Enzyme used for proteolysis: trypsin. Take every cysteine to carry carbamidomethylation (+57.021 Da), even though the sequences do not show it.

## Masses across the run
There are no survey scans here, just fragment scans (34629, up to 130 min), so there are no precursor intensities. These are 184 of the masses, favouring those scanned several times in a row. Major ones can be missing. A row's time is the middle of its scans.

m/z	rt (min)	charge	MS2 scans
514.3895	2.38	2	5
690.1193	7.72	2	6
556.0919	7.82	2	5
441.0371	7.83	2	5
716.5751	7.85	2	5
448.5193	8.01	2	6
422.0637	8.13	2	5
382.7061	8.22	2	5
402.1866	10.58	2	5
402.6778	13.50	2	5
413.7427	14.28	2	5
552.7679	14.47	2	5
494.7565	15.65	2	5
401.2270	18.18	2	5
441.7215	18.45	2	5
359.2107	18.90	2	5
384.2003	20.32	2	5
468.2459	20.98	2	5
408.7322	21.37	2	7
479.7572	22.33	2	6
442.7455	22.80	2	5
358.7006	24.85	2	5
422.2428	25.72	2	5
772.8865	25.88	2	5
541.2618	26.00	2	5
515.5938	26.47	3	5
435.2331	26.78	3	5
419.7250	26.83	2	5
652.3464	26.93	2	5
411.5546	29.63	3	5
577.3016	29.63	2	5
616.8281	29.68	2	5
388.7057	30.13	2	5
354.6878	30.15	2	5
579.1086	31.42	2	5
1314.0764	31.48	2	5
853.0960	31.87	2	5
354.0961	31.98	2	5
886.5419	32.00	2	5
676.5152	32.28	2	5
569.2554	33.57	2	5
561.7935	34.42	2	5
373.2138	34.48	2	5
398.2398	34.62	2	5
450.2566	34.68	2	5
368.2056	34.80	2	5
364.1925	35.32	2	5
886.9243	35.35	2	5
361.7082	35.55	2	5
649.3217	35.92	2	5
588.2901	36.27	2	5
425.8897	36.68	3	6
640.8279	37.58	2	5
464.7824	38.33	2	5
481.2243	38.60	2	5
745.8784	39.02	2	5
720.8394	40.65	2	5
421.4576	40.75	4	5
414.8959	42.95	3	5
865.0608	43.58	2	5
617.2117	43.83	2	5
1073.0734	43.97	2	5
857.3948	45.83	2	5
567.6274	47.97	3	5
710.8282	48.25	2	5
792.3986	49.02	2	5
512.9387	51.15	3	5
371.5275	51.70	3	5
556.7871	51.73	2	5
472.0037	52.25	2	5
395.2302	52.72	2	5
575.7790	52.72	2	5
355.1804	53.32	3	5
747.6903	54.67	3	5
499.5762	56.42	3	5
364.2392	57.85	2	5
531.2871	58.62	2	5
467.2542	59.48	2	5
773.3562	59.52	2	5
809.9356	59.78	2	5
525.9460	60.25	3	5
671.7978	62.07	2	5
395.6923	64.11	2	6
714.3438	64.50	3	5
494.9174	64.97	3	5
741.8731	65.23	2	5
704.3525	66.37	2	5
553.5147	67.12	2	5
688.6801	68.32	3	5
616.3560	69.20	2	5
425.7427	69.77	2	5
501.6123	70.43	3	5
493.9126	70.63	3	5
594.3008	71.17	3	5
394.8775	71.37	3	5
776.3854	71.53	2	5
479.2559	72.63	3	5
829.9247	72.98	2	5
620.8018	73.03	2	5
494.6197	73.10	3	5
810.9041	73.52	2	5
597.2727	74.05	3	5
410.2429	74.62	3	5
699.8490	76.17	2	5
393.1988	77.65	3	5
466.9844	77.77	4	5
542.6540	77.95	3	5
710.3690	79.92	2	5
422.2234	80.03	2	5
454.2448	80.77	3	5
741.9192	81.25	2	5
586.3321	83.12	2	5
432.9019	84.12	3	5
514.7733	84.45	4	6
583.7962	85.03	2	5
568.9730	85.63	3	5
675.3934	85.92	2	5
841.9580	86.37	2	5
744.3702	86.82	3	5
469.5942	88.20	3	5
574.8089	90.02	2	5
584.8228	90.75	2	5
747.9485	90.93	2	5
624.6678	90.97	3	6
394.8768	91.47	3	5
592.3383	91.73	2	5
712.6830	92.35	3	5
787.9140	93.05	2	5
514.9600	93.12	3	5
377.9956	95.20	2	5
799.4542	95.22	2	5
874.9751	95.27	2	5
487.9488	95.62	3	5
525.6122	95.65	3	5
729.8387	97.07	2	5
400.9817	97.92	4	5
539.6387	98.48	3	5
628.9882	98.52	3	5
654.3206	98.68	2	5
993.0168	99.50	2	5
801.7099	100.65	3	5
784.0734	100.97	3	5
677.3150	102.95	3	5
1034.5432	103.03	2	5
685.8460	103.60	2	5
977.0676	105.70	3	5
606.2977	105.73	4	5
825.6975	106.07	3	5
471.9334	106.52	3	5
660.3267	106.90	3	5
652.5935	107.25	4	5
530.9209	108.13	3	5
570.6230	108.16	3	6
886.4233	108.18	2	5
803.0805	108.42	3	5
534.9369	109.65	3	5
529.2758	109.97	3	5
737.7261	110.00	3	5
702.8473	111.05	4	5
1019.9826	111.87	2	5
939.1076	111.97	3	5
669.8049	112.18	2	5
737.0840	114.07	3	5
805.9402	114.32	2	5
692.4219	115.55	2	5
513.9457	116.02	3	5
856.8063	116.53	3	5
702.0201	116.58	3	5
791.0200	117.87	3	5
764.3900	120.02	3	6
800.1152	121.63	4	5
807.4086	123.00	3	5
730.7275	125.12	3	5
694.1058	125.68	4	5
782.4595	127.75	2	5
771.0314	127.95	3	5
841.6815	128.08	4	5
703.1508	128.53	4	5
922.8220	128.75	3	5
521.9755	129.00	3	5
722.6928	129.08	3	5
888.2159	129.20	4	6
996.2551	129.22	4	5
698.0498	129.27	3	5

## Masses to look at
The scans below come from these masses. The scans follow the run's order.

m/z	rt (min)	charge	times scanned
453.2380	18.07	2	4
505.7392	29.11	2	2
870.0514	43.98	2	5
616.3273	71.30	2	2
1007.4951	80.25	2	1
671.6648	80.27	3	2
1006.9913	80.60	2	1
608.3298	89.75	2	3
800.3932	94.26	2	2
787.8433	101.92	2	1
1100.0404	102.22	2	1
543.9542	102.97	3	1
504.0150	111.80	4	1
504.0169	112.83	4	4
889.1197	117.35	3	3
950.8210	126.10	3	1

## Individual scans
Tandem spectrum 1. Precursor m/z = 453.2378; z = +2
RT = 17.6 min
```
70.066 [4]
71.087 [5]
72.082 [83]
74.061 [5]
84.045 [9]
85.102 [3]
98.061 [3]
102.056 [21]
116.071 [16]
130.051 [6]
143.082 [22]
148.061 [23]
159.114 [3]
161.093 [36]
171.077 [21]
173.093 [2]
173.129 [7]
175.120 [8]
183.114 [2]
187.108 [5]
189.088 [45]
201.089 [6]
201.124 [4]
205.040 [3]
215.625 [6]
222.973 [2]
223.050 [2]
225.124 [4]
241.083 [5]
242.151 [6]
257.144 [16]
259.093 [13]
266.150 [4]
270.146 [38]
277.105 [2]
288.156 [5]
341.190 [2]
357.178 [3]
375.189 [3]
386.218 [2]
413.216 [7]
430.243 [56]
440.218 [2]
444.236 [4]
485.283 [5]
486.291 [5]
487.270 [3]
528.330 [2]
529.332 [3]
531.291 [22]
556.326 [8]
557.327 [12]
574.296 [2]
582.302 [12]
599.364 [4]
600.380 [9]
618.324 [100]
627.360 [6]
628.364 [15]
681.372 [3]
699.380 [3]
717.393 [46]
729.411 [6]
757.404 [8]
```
Call: STVSTPASR
Confidence: 99%
Alternatives: none close
Ion assignments: 70.066: imm P; 72.082: imm V; 74.061: imm T; 159.114: internal VS-CO; 161.093: a2+; 171.077: b2-H2O+; 173.129: internal TV-CO; 175.120: y1+; 183.114: internal TV-H2O; 187.108: internal VS; 189.088: b2+; 201.124: internal TV; 215.625: y4++; 257.144: y5-H2O++; 266.150: y5++; 270.146: b3-H2O+; 288.156: b3+; 357.178: b4-H2O+; 375.189: b4+; 413.216: y4-NH3+; 430.243: y4+; 444.236: precursor-H2O++; 531.291: y5+; 618.324: y6+; 699.380: y7-H2O+; 717.393: y7+
Likely also present: RGTAVAAEE, charge 2, m/z 452.23; its peaks: 148.061: y1+; 277.105: y2+; 386.218: b4+; 485.283: b5+; 556.326: b6+; 627.360: b7+

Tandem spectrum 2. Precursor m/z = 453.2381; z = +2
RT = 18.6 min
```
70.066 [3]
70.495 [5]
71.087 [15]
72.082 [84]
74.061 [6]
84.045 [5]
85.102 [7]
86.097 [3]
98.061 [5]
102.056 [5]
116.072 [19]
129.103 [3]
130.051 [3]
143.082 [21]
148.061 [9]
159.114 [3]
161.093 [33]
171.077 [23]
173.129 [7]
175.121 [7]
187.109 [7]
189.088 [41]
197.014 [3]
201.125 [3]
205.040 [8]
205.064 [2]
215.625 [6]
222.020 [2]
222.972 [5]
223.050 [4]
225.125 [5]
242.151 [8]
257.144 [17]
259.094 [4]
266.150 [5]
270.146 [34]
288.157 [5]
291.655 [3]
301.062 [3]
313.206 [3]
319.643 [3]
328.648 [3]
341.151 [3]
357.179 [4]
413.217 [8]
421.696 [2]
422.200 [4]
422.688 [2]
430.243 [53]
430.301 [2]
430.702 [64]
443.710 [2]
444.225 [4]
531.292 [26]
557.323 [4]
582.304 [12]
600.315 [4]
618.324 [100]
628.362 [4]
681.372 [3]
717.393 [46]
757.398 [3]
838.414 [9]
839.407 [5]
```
Same precursor as scan 1. Shared peaks include that scan's b3+, y1+, y4+, y4++, y5+, y5++, y6+ and y7+.
Call: STVSTPASR
Confidence: 99%
Alternatives: none close
Ion assignments: 70.066: imm P; 72.082: imm V; 74.061: imm T; 159.114: internal VS-CO; 161.093: a2+; 171.077: b2-H2O+; 173.129: internal TV-CO; 175.121: y1+; 187.109: internal VS; 189.088: b2+; 201.125: internal TV; 215.625: y4++; 257.144: y5-H2O++; 266.150: y5++; 270.146: b3-H2O+; 288.157: b3+; 357.179: b4-H2O+; 413.217: y4-NH3+; 430.243: y4+; 531.292: y5+; 600.315: y6-H2O+; 618.324: y6+; 717.393: y7+

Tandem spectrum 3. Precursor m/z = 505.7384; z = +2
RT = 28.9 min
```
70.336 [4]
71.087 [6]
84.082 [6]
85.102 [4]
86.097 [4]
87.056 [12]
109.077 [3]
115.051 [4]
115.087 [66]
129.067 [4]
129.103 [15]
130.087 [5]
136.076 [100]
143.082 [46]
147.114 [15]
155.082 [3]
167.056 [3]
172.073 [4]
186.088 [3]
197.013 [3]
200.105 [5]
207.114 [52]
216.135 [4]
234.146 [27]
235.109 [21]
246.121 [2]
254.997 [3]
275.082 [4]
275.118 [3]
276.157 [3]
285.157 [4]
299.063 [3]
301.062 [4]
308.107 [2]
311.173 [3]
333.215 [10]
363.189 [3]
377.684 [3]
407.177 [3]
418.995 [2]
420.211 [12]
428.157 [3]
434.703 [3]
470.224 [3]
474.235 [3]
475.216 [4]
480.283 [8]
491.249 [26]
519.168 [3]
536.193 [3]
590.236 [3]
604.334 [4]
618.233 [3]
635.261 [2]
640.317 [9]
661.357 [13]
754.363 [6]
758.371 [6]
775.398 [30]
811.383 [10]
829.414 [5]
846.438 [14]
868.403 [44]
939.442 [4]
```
Call: AAGGNCFVSK
Confidence: 99%
Alternatives: none close
Ion assignments: 84.082: imm K-NH3; 87.056: imm N; 115.087: a2+; 129.103: y1-H2O+; 130.087: y1-NH3+; 143.082: b2+; 147.114: y1+; 186.088: internal AGG; 200.105: b3+; 216.135: y2-H2O+; 234.146: y2+; 333.215: y3+; 377.684: y6++; 407.177: internal CFV; 434.703: y8++; 470.224: y9++; 480.283: y4+; 640.317: y5+; 754.363: y6+; 811.383: y7+; 868.403: y8+; 939.442: y9+
Likely also present: YANGIAGSEK, charge 2, m/z 505.25; its peaks: 235.109: b2+; 276.157: y2+; 363.189: y3+; 420.211: y4+; 491.249: y5+; 604.334: y6+; 661.357: y7+; 775.398: y8+; 846.438: y9+

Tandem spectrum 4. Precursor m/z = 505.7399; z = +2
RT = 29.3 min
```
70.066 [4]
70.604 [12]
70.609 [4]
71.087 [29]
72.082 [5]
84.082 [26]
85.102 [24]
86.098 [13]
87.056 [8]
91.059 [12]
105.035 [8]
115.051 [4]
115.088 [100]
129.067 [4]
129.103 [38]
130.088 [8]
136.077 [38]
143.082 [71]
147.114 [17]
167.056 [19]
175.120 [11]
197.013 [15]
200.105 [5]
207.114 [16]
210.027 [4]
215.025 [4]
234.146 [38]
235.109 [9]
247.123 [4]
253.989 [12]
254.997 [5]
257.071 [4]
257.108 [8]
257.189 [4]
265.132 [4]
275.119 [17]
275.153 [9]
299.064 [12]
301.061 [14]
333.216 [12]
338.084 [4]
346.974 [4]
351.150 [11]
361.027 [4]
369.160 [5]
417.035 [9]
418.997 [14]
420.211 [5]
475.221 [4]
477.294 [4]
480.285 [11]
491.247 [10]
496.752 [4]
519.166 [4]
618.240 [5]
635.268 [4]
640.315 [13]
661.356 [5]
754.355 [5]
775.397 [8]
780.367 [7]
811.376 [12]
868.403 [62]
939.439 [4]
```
Same precursor as scan 3 and at about the same time. Recurring here: scan 3's y2+, y3+, y4+, y5+, y6+, y7+, y8+ and y9+.
Call: AAGGNCFVSK
Confidence: 99%
Alternatives: none close
Ion assignments: 72.082: imm V; 84.082: imm K-NH3; 87.056: imm N; 115.051: internal GG; 115.088: a2+; 129.067: internal AG; 129.103: y1-H2O+; 130.088: y1-NH3+; 143.082: b2+; 147.114: y1+; 200.105: b3+; 234.146: y2+; 333.216: y3+; 480.285: y4+; 640.315: y5+; 754.355: y6+; 811.376: y7+; 868.403: y8+; 939.439: y9+
Likely also present: YANGIAGSEK, charge 2, m/z 505.25; its peaks: 235.109: b2+; 420.211: y4+; 491.247: y5+; 661.356: y7+; 775.397: y8+

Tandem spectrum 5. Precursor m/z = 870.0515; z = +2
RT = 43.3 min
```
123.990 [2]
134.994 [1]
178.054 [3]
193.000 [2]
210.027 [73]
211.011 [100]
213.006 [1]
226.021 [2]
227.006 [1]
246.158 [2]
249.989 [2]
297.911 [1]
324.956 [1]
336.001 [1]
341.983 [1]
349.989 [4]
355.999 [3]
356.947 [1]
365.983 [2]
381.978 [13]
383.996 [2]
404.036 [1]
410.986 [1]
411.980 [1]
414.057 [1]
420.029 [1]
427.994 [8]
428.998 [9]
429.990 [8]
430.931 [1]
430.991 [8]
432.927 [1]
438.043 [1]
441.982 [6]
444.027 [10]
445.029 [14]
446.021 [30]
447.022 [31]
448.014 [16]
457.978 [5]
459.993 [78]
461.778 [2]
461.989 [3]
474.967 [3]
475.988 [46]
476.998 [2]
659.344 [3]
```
Call: no peptide assigned

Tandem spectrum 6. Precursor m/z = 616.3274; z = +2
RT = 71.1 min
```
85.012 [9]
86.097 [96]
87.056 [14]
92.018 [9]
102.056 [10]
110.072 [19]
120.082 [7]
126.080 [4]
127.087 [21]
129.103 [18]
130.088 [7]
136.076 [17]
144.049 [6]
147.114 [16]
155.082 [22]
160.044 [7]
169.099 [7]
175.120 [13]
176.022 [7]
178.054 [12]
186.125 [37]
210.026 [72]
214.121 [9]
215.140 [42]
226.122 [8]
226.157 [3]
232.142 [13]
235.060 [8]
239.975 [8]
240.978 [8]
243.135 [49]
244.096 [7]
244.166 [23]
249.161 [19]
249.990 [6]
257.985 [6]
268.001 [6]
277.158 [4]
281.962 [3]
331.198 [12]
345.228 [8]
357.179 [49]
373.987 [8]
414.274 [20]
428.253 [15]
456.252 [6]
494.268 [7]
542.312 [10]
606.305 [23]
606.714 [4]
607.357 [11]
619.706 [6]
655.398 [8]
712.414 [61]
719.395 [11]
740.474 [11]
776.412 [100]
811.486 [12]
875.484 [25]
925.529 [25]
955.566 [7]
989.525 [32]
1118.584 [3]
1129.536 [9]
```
Call: LENVGLNM[Oxidation]LGR
Confidence: 99%
Alternatives: none close
Ion assignments: 86.097: imm L/I; 87.056: imm N; 102.056: imm E; 175.120: y1+; 186.125: internal NV-CO; 214.121: internal NV; 215.140: a2+; 232.142: y2+; 243.135: b2+; 244.096: internal EN; 345.228: y3+; 357.179: b3+; 428.253: a4+; 456.252: b4+; 542.312: y5-CH4SO+; 606.305: y5+; 655.398: y6-CH4SO+; 712.414: y7-CH4SO+; 719.395: y6+; 776.412: y7+; 811.486: y8-CH4SO+; 875.484: y8+; 925.529: y9-CH4SO+; 989.525: y9+; 1118.584: y10+

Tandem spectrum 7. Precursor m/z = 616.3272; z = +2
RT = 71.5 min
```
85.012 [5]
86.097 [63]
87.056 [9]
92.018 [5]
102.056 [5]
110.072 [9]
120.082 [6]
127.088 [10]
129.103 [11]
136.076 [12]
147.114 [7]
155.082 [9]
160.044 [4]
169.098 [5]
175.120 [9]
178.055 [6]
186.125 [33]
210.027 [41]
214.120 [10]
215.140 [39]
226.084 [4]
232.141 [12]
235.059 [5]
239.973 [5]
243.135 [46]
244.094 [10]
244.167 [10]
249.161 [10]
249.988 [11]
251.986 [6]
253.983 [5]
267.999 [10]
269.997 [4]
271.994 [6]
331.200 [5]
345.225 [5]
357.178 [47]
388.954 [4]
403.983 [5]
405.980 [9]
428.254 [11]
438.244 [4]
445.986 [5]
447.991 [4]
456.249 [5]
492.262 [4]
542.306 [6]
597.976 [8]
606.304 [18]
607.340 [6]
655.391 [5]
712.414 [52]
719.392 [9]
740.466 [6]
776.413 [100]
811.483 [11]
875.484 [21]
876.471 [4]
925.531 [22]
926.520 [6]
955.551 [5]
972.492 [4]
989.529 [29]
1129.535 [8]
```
The same precursor as scan 6 and at about the same time. Shared peaks include that scan's y1+, y2+, y3+, y5+, y6+, y7+, y8+ and y9+.
Call: LENVGLNM[Oxidation]LGR
Confidence: 99%
Alternatives: none close
Ion assignments: 86.097: imm L/I; 87.056: imm N; 102.056: imm E; 175.120: y1+; 186.125: internal NV-CO; 214.120: internal NV; 215.140: a2+; 226.084: internal EN-H2O; 232.141: y2+; 243.135: b2+; 244.094: internal EN; 345.225: y3+; 357.178: b3+; 428.254: a4+; 438.244: y8++; 456.249: b4+; 492.262: y4+; 542.306: y5-CH4SO+; 606.304: y5+; 655.391: y6-CH4SO+; 712.414: y7-CH4SO+; 719.392: y6+; 776.413: y7+; 811.483: y8-CH4SO+; 875.484: y8+; 925.531: y9-CH4SO+; 972.492: y9-NH3+; 989.529: y9+

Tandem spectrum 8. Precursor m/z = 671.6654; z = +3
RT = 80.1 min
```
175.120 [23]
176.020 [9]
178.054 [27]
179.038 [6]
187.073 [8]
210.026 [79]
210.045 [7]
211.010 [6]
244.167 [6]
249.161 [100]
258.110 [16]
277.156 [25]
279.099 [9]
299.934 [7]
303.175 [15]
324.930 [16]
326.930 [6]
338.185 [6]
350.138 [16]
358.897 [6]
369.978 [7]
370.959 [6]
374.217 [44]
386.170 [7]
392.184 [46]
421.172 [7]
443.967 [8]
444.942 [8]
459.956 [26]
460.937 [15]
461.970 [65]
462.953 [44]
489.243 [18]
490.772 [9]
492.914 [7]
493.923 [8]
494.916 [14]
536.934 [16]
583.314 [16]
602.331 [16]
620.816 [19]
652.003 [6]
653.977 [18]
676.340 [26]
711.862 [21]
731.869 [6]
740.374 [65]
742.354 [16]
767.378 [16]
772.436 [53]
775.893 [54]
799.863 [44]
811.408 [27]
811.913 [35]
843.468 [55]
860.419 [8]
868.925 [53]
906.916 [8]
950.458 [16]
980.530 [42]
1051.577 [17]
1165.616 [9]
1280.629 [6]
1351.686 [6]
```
Call: LYDAAGAADNAHAGLLDAQR
Confidence: 99%
Alternatives: none close
Ion assignments: 175.120: y1+; 187.073: internal DA; 249.161: a2+; 258.110: internal DAA; 277.156: b2+; 279.099: internal YD; 303.175: y2+; 350.138: internal YDA; 374.217: y3+; 392.184: b3+; 421.172: internal YDAA; 489.243: y4+; 490.772: y9++; 583.314: y11++; 602.331: y5+; 676.340: y13++; 711.862: y14++; 731.869: y15-NH3++; 740.374: y15++; 767.378: y16-NH3++; 772.436: y7+; 775.893: y16++; 811.408: y17++; 811.913: y17++ M+1; 843.468: y8+; 860.419: y18-NH3++; 868.925: y18++; 950.458: y19++; 980.530: y9+; 1051.577: y10+; 1165.616: y11+; 1280.629: y12+; 1351.686: y13+

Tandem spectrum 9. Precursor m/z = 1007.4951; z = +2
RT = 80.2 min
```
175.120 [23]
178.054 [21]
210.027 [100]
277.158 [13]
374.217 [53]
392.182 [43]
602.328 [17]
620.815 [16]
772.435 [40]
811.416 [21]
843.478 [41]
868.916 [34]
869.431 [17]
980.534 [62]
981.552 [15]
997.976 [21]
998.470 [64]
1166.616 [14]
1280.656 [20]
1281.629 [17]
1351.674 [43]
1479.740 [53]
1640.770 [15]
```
Call: LYDAAGAADNAHAGLLDAQR isolated at M+1
Confidence: 99%
Alternatives: none close
Ion assignments: 175.120: y1+; 277.158: b2+; 374.217: y3+; 392.182: b3+; 602.328: y5+; 772.435: y7+; 811.416: y17++; 843.478: y8+; 868.916: y18++; 980.534: y9+; 997.976: precursor-H2O++; 998.470: precursor-NH3++; 1280.656: y12+; 1351.674: y13+; 1479.740: y15+

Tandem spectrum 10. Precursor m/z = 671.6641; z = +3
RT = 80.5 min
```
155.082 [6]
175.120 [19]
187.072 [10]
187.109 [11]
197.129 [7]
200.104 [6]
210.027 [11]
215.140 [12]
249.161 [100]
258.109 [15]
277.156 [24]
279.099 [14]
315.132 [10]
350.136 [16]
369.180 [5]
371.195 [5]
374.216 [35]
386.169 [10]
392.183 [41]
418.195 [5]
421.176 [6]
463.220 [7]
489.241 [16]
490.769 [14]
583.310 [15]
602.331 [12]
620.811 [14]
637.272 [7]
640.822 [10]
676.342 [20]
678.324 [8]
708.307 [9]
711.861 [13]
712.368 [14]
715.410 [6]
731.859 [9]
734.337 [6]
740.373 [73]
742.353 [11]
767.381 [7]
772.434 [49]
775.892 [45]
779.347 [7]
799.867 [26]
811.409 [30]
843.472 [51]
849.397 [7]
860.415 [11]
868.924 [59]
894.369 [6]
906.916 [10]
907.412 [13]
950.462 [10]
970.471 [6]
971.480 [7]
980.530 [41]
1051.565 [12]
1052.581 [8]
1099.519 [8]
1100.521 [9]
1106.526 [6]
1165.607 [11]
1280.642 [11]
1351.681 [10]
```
The same precursor as scan 8 and at about the same time. Recurring here: that scan's y13+, y13++, y14++, y15++, y16++, y17++, y18++ and y19++.
Call: LYDAAGAADNAHAGLLDAQR
Confidence: 99%
Alternatives: none close
Ion assignments: 175.120: y1+; 187.072: internal DA; 200.104: internal AQ; 249.161: a2+; 258.109: internal DAA; 277.156: b2+; 279.099: internal YD; 315.132: internal DAQ; 350.136: internal YDA; 374.216: y3+; 392.183: b3+; 421.176: internal YDAA; 463.220: b4+; 489.241: y4+; 490.769: y9++; 583.310: y11++; 602.331: y5+; 640.822: y12++; 676.342: y13++; 711.861: y14++; 712.368: y14++ M+1; 715.410: y6+; 731.859: y15-NH3++; 740.373: y15++; 767.381: y16-NH3++; 772.434: y7+; 775.892: y16++; 811.409: y17++; 843.472: y8+; 860.415: y18-NH3++; 868.924: y18++; 950.462: y19++; 980.530: y9+; 1051.565: y10+; 1165.607: y11+; 1280.642: y12+; 1351.681: y13+

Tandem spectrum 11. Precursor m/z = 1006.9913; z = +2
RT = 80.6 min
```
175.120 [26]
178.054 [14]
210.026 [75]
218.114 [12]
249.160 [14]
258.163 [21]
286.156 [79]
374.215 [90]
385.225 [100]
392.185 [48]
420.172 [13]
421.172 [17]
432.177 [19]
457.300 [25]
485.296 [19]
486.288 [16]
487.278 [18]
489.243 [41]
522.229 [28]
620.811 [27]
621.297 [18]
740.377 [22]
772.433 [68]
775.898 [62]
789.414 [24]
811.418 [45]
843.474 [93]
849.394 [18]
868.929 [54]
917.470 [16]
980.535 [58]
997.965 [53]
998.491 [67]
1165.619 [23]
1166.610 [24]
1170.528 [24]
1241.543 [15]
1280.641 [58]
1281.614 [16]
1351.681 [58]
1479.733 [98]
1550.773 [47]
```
Same neutral mass as scan 10, at another charge and at about the same time. Shared peaks include that scan's y9+, y11+, y12+, y13+, y15++, y16++, y17++ and y18++.
Call: LYDAAGAADNAHAGLLDAQR
Confidence: 99%
Alternatives: none close
Ion assignments: 175.120: y1+; 249.160: a2+; 286.156: y2-NH3+; 374.215: y3+; 392.185: b3+; 421.172: internal YDAA; 489.243: y4+; 621.297: b13++; 740.377: y15++; 772.433: y7+; 775.898: y16++; 811.418: y17++; 843.474: y8+; 868.929: y18++; 980.535: y9+; 998.491: precursor-NH3++; 1165.619: y11+; 1170.528: b12+; 1241.543: b13+; 1280.641: y12+; 1351.681: y13+; 1479.733: y15+; 1550.773: y16+

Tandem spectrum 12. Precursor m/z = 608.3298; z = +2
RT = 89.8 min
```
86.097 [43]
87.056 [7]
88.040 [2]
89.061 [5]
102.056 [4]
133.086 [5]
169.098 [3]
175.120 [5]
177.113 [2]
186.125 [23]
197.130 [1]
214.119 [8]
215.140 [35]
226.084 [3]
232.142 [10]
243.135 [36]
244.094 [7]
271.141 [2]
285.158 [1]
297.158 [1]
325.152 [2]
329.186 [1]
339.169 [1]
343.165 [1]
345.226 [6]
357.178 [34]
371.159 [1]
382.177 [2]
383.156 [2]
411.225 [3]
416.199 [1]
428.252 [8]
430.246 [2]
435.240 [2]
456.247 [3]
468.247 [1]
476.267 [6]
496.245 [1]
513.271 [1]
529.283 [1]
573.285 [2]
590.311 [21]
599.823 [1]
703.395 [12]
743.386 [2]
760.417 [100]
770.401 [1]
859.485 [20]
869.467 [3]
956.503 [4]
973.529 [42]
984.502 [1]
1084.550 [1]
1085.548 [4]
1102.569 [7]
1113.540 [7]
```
Compared with scan 7, the neutral mass is about 15.99 Da lighter. Recurring here: scan 7's b2+, b3+, b4+, y1+, y2+ and y3+. Shifted by that mass: that scan's y4+ to 476.267, y5+ to 590.311, y6+ to 703.395, y7+ to 760.417, y8+ to 859.485.
Call: LENVGLNMLGR
Confidence: 99%
Alternatives: none close
Ion assignments: 86.097: imm L/I; 87.056: imm N; 102.056: imm E; 175.120: y1+; 186.125: internal NV-CO; 214.119: internal NV; 215.140: a2+; 226.084: internal EN-H2O; 232.142: y2+; 243.135: b2+; 244.094: internal EN; 271.141: internal NVG; 285.158: internal GLN; 325.152: internal ENV-H2O; 329.186: a3+; 339.169: b3-H2O+; 343.165: internal ENV; 345.226: y3+; 357.178: b3+; 416.199: internal GLNM; 428.252: a4+; 430.246: y8++; 456.247: b4+; 476.267: y4+; 496.245: b5-NH3+; 513.271: b5+; 573.285: y5-NH3+; 590.311: y5+; 599.823: precursor-NH3++; 703.395: y6+; 743.386: y7-NH3+; 760.417: y7+; 859.485: y8+; 956.503: y9-NH3+; 973.529: y9+; 1085.548: y10-NH3+; 1102.569: y10+

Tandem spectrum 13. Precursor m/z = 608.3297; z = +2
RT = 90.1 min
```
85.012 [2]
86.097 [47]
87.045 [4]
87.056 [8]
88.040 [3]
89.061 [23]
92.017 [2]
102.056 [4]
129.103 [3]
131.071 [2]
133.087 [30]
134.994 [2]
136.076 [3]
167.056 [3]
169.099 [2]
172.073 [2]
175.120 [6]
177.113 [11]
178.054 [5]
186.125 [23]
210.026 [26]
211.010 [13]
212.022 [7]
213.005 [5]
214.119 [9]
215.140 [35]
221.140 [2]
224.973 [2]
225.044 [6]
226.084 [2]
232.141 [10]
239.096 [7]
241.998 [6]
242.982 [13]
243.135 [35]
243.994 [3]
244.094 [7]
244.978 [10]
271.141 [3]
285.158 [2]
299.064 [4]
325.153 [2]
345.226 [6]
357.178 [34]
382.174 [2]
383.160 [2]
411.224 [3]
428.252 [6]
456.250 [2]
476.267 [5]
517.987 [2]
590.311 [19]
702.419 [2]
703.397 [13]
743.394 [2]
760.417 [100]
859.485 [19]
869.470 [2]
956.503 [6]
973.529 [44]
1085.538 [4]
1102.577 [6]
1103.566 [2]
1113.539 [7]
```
Same precursor as scan 12 and at about the same time. Recurring here: that scan's y3+, y4+, y5+, y6+, y7+, y8+, y9+ and y10+.
Call: LENVGLNMLGR
Confidence: 99%
Alternatives: none close
Ion assignments: 86.097: imm L/I; 87.056: imm N; 102.056: imm E; 175.120: y1+; 186.125: internal NV-CO; 214.119: internal NV; 215.140: a2+; 226.084: internal EN-H2O; 232.141: y2+; 243.135: b2+; 244.094: internal EN; 271.141: internal NVG; 285.158: internal GLN; 345.226: y3+; 357.178: b3+; 428.252: a4+; 456.250: b4+; 476.267: y4+; 590.311: y5+; 703.397: y6+; 743.394: y7-NH3+; 760.417: y7+; 859.485: y8+; 956.503: y9-NH3+; 973.529: y9+; 1085.538: y10-NH3+; 1102.577: y10+

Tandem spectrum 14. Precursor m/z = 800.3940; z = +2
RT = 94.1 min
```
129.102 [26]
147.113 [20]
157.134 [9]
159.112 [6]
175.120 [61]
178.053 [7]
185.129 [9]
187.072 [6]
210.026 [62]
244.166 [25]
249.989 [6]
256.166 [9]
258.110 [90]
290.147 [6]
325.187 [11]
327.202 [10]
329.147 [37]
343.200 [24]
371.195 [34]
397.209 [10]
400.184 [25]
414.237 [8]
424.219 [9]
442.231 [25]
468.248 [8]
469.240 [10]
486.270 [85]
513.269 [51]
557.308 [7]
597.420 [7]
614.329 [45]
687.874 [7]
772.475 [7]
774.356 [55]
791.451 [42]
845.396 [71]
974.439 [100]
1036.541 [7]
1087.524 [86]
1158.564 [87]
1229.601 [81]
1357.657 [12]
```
Call: ADAIAALEACGAPVDR
Confidence: 99%
Alternatives: none close
Ion assignments: 157.134: internal AI-CO; 175.120: y1+; 185.129: internal AI; 187.072: b2+; 256.166: internal AIA; 258.110: b3+; 290.147: y2+; 325.187: internal GAPV; 327.202: internal AIAA; 343.200: a4+; 371.195: b4+; 414.237: a5+; 424.219: b5-H2O+; 442.231: b5+; 469.240: y4-NH3+; 486.270: y4+; 513.269: b6+; 557.308: y5+; 614.329: y6+; 774.356: y7+; 845.396: y8+; 974.439: y9+; 1087.524: y10+; 1158.564: y11+; 1229.601: y12+

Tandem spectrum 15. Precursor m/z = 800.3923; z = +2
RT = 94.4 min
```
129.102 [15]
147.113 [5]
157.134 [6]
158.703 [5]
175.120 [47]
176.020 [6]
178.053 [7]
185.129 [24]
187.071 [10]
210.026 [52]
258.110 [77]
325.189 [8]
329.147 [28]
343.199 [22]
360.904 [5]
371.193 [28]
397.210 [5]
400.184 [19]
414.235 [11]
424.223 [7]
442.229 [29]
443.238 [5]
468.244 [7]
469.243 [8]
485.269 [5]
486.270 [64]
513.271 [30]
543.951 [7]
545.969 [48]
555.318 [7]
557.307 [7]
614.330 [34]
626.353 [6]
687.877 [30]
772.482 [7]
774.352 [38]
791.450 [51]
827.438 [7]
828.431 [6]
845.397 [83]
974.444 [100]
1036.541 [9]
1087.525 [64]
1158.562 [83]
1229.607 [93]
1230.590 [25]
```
Same precursor as scan 14 and at about the same time. The peaks in common include that scan's y5+, y6+, y7+, y8+, y9+, y10+, y11+ and y12+.
Call: ADAIAALEACGAPVDR
Confidence: 99%
Alternatives: none close
Ion assignments: 157.134: internal AI-CO; 175.120: y1+; 185.129: internal AI; 187.071: b2+; 258.110: b3+; 325.189: internal GAPV; 343.199: a4+; 371.193: b4+; 414.235: a5+; 424.223: b5-H2O+; 442.229: b5+; 469.243: y4-NH3+; 486.270: y4+; 513.271: b6+; 557.307: y5+; 614.330: y6+; 626.353: b7+; 774.352: y7+; 845.397: y8+; 974.444: y9+; 1087.525: y10+; 1158.562: y11+; 1229.607: y12+

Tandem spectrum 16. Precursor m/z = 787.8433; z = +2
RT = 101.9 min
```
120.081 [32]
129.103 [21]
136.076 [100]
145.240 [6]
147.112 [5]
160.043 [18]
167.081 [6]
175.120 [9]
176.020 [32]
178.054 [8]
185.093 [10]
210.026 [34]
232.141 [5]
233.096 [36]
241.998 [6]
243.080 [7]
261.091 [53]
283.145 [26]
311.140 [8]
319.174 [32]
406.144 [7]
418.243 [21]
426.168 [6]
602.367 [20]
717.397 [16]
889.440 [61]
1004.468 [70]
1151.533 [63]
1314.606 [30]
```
Call: EMYFDGDDALVSGR
Confidence: 99%
Alternatives: none close
Ion assignments: 120.081: imm F; 136.076: imm Y; 175.120: y1+; 232.141: y2+; 233.096: a2+; 243.080: b2-H2O+; 261.091: b2+; 283.145: internal YF-CO; 311.140: internal YF; 319.174: y3+; 406.144: b3-H2O+; 418.243: y4+; 426.168: internal YFD; 602.367: y6+; 717.397: y7+; 889.440: y9+; 1004.468: y10+; 1151.533: y11+; 1314.606: y12+

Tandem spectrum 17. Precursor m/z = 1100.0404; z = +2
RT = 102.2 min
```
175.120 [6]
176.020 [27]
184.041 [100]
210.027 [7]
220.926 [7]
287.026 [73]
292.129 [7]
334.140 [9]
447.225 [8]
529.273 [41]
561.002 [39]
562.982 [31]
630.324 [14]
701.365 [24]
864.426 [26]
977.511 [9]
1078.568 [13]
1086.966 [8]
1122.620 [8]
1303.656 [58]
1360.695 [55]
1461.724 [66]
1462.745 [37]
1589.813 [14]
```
Call: LFGEYQTGPGATLYATPDAAR
Confidence: 99%
Alternatives: none close
Ion assignments: 175.120: y1+; 292.129: internal YQ; 334.140: internal FGE; 447.225: b4+; 529.273: y5+; 630.324: y6+; 701.365: y7+; 864.426: y8+; 977.511: y9+; 1078.568: y10+; 1303.656: y13+; 1360.695: y14+; 1461.724: y15+; 1589.813: y16+

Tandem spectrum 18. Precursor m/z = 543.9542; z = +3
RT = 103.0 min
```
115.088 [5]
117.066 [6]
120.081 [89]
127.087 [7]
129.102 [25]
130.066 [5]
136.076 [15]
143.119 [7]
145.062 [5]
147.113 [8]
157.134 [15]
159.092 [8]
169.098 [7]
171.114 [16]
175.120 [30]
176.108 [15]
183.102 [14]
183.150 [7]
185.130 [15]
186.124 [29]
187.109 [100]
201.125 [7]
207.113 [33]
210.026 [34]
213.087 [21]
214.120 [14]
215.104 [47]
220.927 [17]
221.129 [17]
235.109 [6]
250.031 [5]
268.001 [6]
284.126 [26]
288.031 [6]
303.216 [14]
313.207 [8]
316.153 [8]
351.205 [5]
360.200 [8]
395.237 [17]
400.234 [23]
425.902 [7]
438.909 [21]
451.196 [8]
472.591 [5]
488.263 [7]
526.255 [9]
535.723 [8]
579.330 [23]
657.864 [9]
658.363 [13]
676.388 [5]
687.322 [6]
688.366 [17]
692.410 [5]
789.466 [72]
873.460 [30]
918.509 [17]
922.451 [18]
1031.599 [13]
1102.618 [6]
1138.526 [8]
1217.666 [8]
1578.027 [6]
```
Call: DVTPDALEPIFEKR
Confidence: 99%
Alternatives: none close
Ion assignments: 120.081: imm F; 157.134: internal AL-CO; 175.120: y1+; 185.130: internal AL; 187.109: a2+; 201.125: internal VT; 213.087: internal PD; 215.104: b2+; 284.126: internal PDA; 303.216: y2+; 316.153: b3+; 395.237: y6++; 438.909: y11+++; 472.591: y12+++; 526.255: internal PDALE; 579.330: y4+; 657.864: y11++; 658.363: y11++ M+1; 692.410: y5+; 789.466: y6+; 918.509: y7+; 1031.599: y8+; 1217.666: y10+

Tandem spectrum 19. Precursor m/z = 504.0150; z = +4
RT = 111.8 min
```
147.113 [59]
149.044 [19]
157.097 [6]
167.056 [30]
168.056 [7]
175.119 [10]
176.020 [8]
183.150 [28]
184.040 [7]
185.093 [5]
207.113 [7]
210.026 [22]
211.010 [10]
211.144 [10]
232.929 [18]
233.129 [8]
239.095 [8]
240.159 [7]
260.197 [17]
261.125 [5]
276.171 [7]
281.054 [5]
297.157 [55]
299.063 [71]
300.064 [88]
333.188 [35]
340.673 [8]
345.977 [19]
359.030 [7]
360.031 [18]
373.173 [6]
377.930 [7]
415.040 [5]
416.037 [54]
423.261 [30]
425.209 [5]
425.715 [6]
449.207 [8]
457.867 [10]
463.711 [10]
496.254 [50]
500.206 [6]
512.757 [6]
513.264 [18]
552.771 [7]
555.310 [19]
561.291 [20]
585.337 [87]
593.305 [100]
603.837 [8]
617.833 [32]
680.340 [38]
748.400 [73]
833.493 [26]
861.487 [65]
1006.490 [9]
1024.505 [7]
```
Call: KFYDLNKDPIVSPYTGR
Confidence: 99%
Alternatives: none close
Ion assignments: 175.119: y1+; 276.171: b2+; 297.157: y5++; 333.188: y3+; 340.673: y6++; 449.207: internal SPYT; 496.254: y4+; 512.757: b8++; 552.771: b9-NH3++; 561.291: b9++; 593.305: y5+; 617.833: b10++; 680.340: y6+; 1006.490: b8-H2O+; 1024.505: b8+

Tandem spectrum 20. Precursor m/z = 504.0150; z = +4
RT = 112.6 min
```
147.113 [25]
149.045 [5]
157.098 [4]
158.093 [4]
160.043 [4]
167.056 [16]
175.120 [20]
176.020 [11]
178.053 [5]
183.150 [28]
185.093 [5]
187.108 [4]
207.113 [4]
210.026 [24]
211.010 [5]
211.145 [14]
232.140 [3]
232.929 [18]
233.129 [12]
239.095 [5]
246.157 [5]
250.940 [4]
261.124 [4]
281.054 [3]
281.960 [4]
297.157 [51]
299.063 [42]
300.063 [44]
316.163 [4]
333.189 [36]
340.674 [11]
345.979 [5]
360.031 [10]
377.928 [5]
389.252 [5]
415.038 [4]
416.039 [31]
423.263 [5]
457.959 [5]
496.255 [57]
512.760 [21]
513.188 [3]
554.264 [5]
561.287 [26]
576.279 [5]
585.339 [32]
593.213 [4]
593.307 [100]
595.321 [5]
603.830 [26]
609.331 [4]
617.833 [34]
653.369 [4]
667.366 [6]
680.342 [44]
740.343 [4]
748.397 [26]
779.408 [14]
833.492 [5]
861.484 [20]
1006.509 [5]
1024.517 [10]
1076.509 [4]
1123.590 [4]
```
Same precursor as scan 19. Shared peaks include scan 19's b10++, y1+, y3+, y4+, y5+, y5++, y6+ and y6++.
Call: KFYDLNKDPIVSPYTGR
Confidence: 99%
Alternatives: none close
Ion assignments: 157.098: internal SP-CO; 158.093: y1-NH3+; 175.120: y1+; 183.150: internal PI-CO; 185.093: internal SP; 187.108: internal VS; 211.145: internal PI; 232.140: y2+; 233.129: internal PY-CO; 261.124: internal PY; 297.157: y5++; 316.163: y3-NH3+; 333.189: y3+; 340.674: y6++; 496.255: y4+; 512.760: b8++; 554.264: b4+; 561.287: b9++; 576.279: y5-NH3+; 593.307: y5+; 617.833: b10++; 667.366: b11++; 680.342: y6+; 779.408: y7+; 1006.509: b8-H2O+; 1024.517: b8+

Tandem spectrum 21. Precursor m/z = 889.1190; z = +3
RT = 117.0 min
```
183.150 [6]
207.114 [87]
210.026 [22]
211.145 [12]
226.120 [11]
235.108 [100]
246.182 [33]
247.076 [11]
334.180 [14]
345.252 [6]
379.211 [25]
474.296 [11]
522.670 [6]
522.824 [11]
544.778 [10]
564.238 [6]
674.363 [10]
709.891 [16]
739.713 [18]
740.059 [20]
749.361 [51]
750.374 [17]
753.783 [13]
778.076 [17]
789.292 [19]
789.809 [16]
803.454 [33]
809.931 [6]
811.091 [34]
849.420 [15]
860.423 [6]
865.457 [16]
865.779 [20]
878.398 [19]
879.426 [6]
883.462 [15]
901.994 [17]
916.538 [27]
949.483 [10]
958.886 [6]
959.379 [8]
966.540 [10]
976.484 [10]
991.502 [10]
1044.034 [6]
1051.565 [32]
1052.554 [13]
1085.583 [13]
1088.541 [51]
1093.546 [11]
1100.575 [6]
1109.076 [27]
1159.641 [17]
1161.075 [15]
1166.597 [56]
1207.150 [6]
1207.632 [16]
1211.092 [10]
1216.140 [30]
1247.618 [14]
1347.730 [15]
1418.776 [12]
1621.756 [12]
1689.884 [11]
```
Call: AYVDN[Deamidated]GNKLAAEAGMDKLSLEEVVK
Confidence: 98%
Alternatives: none close
Ion assignments: 207.114: a2+; 235.108: b2+; 246.182: y2+; 247.076: internal MD; 334.180: b3+; 345.252: y3+; 474.296: y4+; 522.824: y9++; 564.238: b5+; 674.363: y12++; 709.891: y13++; 803.454: y7+; 809.931: y15++; 811.091: y23+++; 883.462: precursor-NH3+++; 901.994: y17++; 916.538: y8+; 976.484: b9+; 1051.565: y20++; 1100.575: y21-NH3++; 1109.076: y21++; 1159.641: y10+; 1161.075: b22++; 1166.597: y22++; 1207.150: y23-H2O++; 1207.632: y23-NH3++; 1216.140: y23++; 1247.618: b12+; 1347.730: y12+; 1418.776: y13+; 1621.756: b16+; 1689.884: y16+

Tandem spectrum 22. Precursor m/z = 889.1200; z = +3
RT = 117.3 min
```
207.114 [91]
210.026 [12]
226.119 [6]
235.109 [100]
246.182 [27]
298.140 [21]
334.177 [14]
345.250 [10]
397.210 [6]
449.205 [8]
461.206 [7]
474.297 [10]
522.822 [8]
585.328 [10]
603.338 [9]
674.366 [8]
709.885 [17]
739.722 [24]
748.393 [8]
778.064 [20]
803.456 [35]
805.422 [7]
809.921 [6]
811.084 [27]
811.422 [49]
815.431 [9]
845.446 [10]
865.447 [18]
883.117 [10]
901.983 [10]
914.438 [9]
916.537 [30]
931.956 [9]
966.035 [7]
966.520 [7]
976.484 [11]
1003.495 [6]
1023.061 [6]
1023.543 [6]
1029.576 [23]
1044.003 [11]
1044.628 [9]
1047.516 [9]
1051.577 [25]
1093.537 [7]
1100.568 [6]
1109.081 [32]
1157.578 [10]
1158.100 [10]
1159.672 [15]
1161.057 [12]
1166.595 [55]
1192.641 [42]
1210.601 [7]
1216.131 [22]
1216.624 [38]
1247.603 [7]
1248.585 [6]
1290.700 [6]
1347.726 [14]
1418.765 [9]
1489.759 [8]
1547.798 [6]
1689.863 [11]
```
The same precursor as scan 21 and at about the same time. Shared peaks include that scan's y15++, y16+, y17++, y20++, y21++, y22++, y23++ and y23+++.
Call: AYVDN[Deamidated]GNKLAAEAGMDKLSLEEVVK
Confidence: 95%
Alternatives: none close
Ion assignments: 207.114: a2+; 235.109: b2+; 246.182: y2+; 334.177: b3+; 345.250: y3+; 449.205: b4+; 474.297: y4+; 522.822: y9++; 585.328: y5-H2O+; 603.338: y5+; 674.366: y12++; 709.885: y13++; 778.064: y22+++; 803.456: y7+; 809.921: y15++; 811.084: y23+++; 811.422: y23+++ M+1; 845.446: y16++; 865.447: y24+++; 883.117: precursor-H2O+++; 901.983: y17++; 916.537: y8+; 931.956: b18++; 966.035: y18++; 976.484: b9+; 1023.061: y19++; 1044.628: y9+; 1047.516: b10+; 1051.577: y20++; 1100.568: y21-NH3++; 1109.081: y21++; 1157.578: y22-H2O++; 1159.672: y10+; 1161.057: b22++; 1166.595: y22++; 1210.601: b23++; 1216.131: y23++; 1216.624: y23++ M+1; 1247.603: b12+; 1290.700: y11+; 1347.726: y12+; 1418.765: y13+; 1547.798: y14+; 1689.863: y16+

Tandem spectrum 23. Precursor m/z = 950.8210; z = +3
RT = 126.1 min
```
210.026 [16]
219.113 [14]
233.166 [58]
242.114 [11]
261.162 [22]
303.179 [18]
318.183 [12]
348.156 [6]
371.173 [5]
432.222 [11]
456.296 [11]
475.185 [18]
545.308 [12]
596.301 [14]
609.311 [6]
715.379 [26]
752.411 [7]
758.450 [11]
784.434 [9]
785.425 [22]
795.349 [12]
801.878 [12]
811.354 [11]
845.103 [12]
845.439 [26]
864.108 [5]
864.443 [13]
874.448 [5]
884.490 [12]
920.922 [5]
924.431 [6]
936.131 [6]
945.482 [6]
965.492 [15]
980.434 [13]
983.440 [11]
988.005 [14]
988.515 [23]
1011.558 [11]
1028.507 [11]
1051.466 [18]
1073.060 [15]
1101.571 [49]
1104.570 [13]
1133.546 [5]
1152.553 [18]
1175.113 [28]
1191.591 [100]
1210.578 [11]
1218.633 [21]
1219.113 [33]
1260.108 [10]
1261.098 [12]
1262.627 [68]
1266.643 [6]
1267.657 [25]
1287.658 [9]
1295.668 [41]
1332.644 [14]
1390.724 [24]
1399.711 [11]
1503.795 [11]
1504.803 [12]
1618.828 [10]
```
Call: FLGPSFGGINLEDIKAPECFIIEQR
Confidence: 99%
Alternatives: none close
Ion assignments: 233.166: a2+; 242.114: internal GPS; 261.162: b2+; 303.179: y2+; 318.183: b3+; 432.222: y3+; 545.308: y4+; 596.301: y9++; 752.411: y12++; 845.103: y22+++; 845.439: y22+++ M+1; 864.108: y23+++; 864.443: y23+++ M+1; 874.448: y14++; 965.492: y7+; 988.005: y16++; 988.515: y16++ M+1; 1073.060: y18++; 1101.571: y19++; 1175.113: y20++; 1191.591: y9+; 1218.633: y21++; 1262.627: y10+; 1295.668: y23++; 1390.724: y11+; 1503.795: y12+; 1504.803: y12+ M+1; 1618.828: y13+

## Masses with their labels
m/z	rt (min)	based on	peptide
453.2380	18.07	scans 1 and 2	STVSTPASR
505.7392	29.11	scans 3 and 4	AAGGNCFVSK
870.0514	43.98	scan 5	unassigned
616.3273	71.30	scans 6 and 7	LENVGLNM[Oxidation]LGR
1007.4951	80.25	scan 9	LYDAAGAADNAHAGLLDAQR isolated at M+1
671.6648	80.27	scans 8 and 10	LYDAAGAADNAHAGLLDAQR
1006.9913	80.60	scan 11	LYDAAGAADNAHAGLLDAQR
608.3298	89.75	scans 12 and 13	LENVGLNMLGR
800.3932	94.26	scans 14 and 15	ADAIAALEACGAPVDR
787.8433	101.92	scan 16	EMYFDGDDALVSGR
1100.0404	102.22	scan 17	LFGEYQTGPGATLYATPDAAR
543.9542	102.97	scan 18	DVTPDALEPIFEKR
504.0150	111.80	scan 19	KFYDLNKDPIVSPYTGR
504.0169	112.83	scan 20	KFYDLNKDPIVSPYTGR
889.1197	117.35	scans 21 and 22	AYVDN[Deamidated]GNKLAAEAGMDKLSLEEVVK
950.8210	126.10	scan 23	FLGPSFGGINLEDIKAPECFIIEQR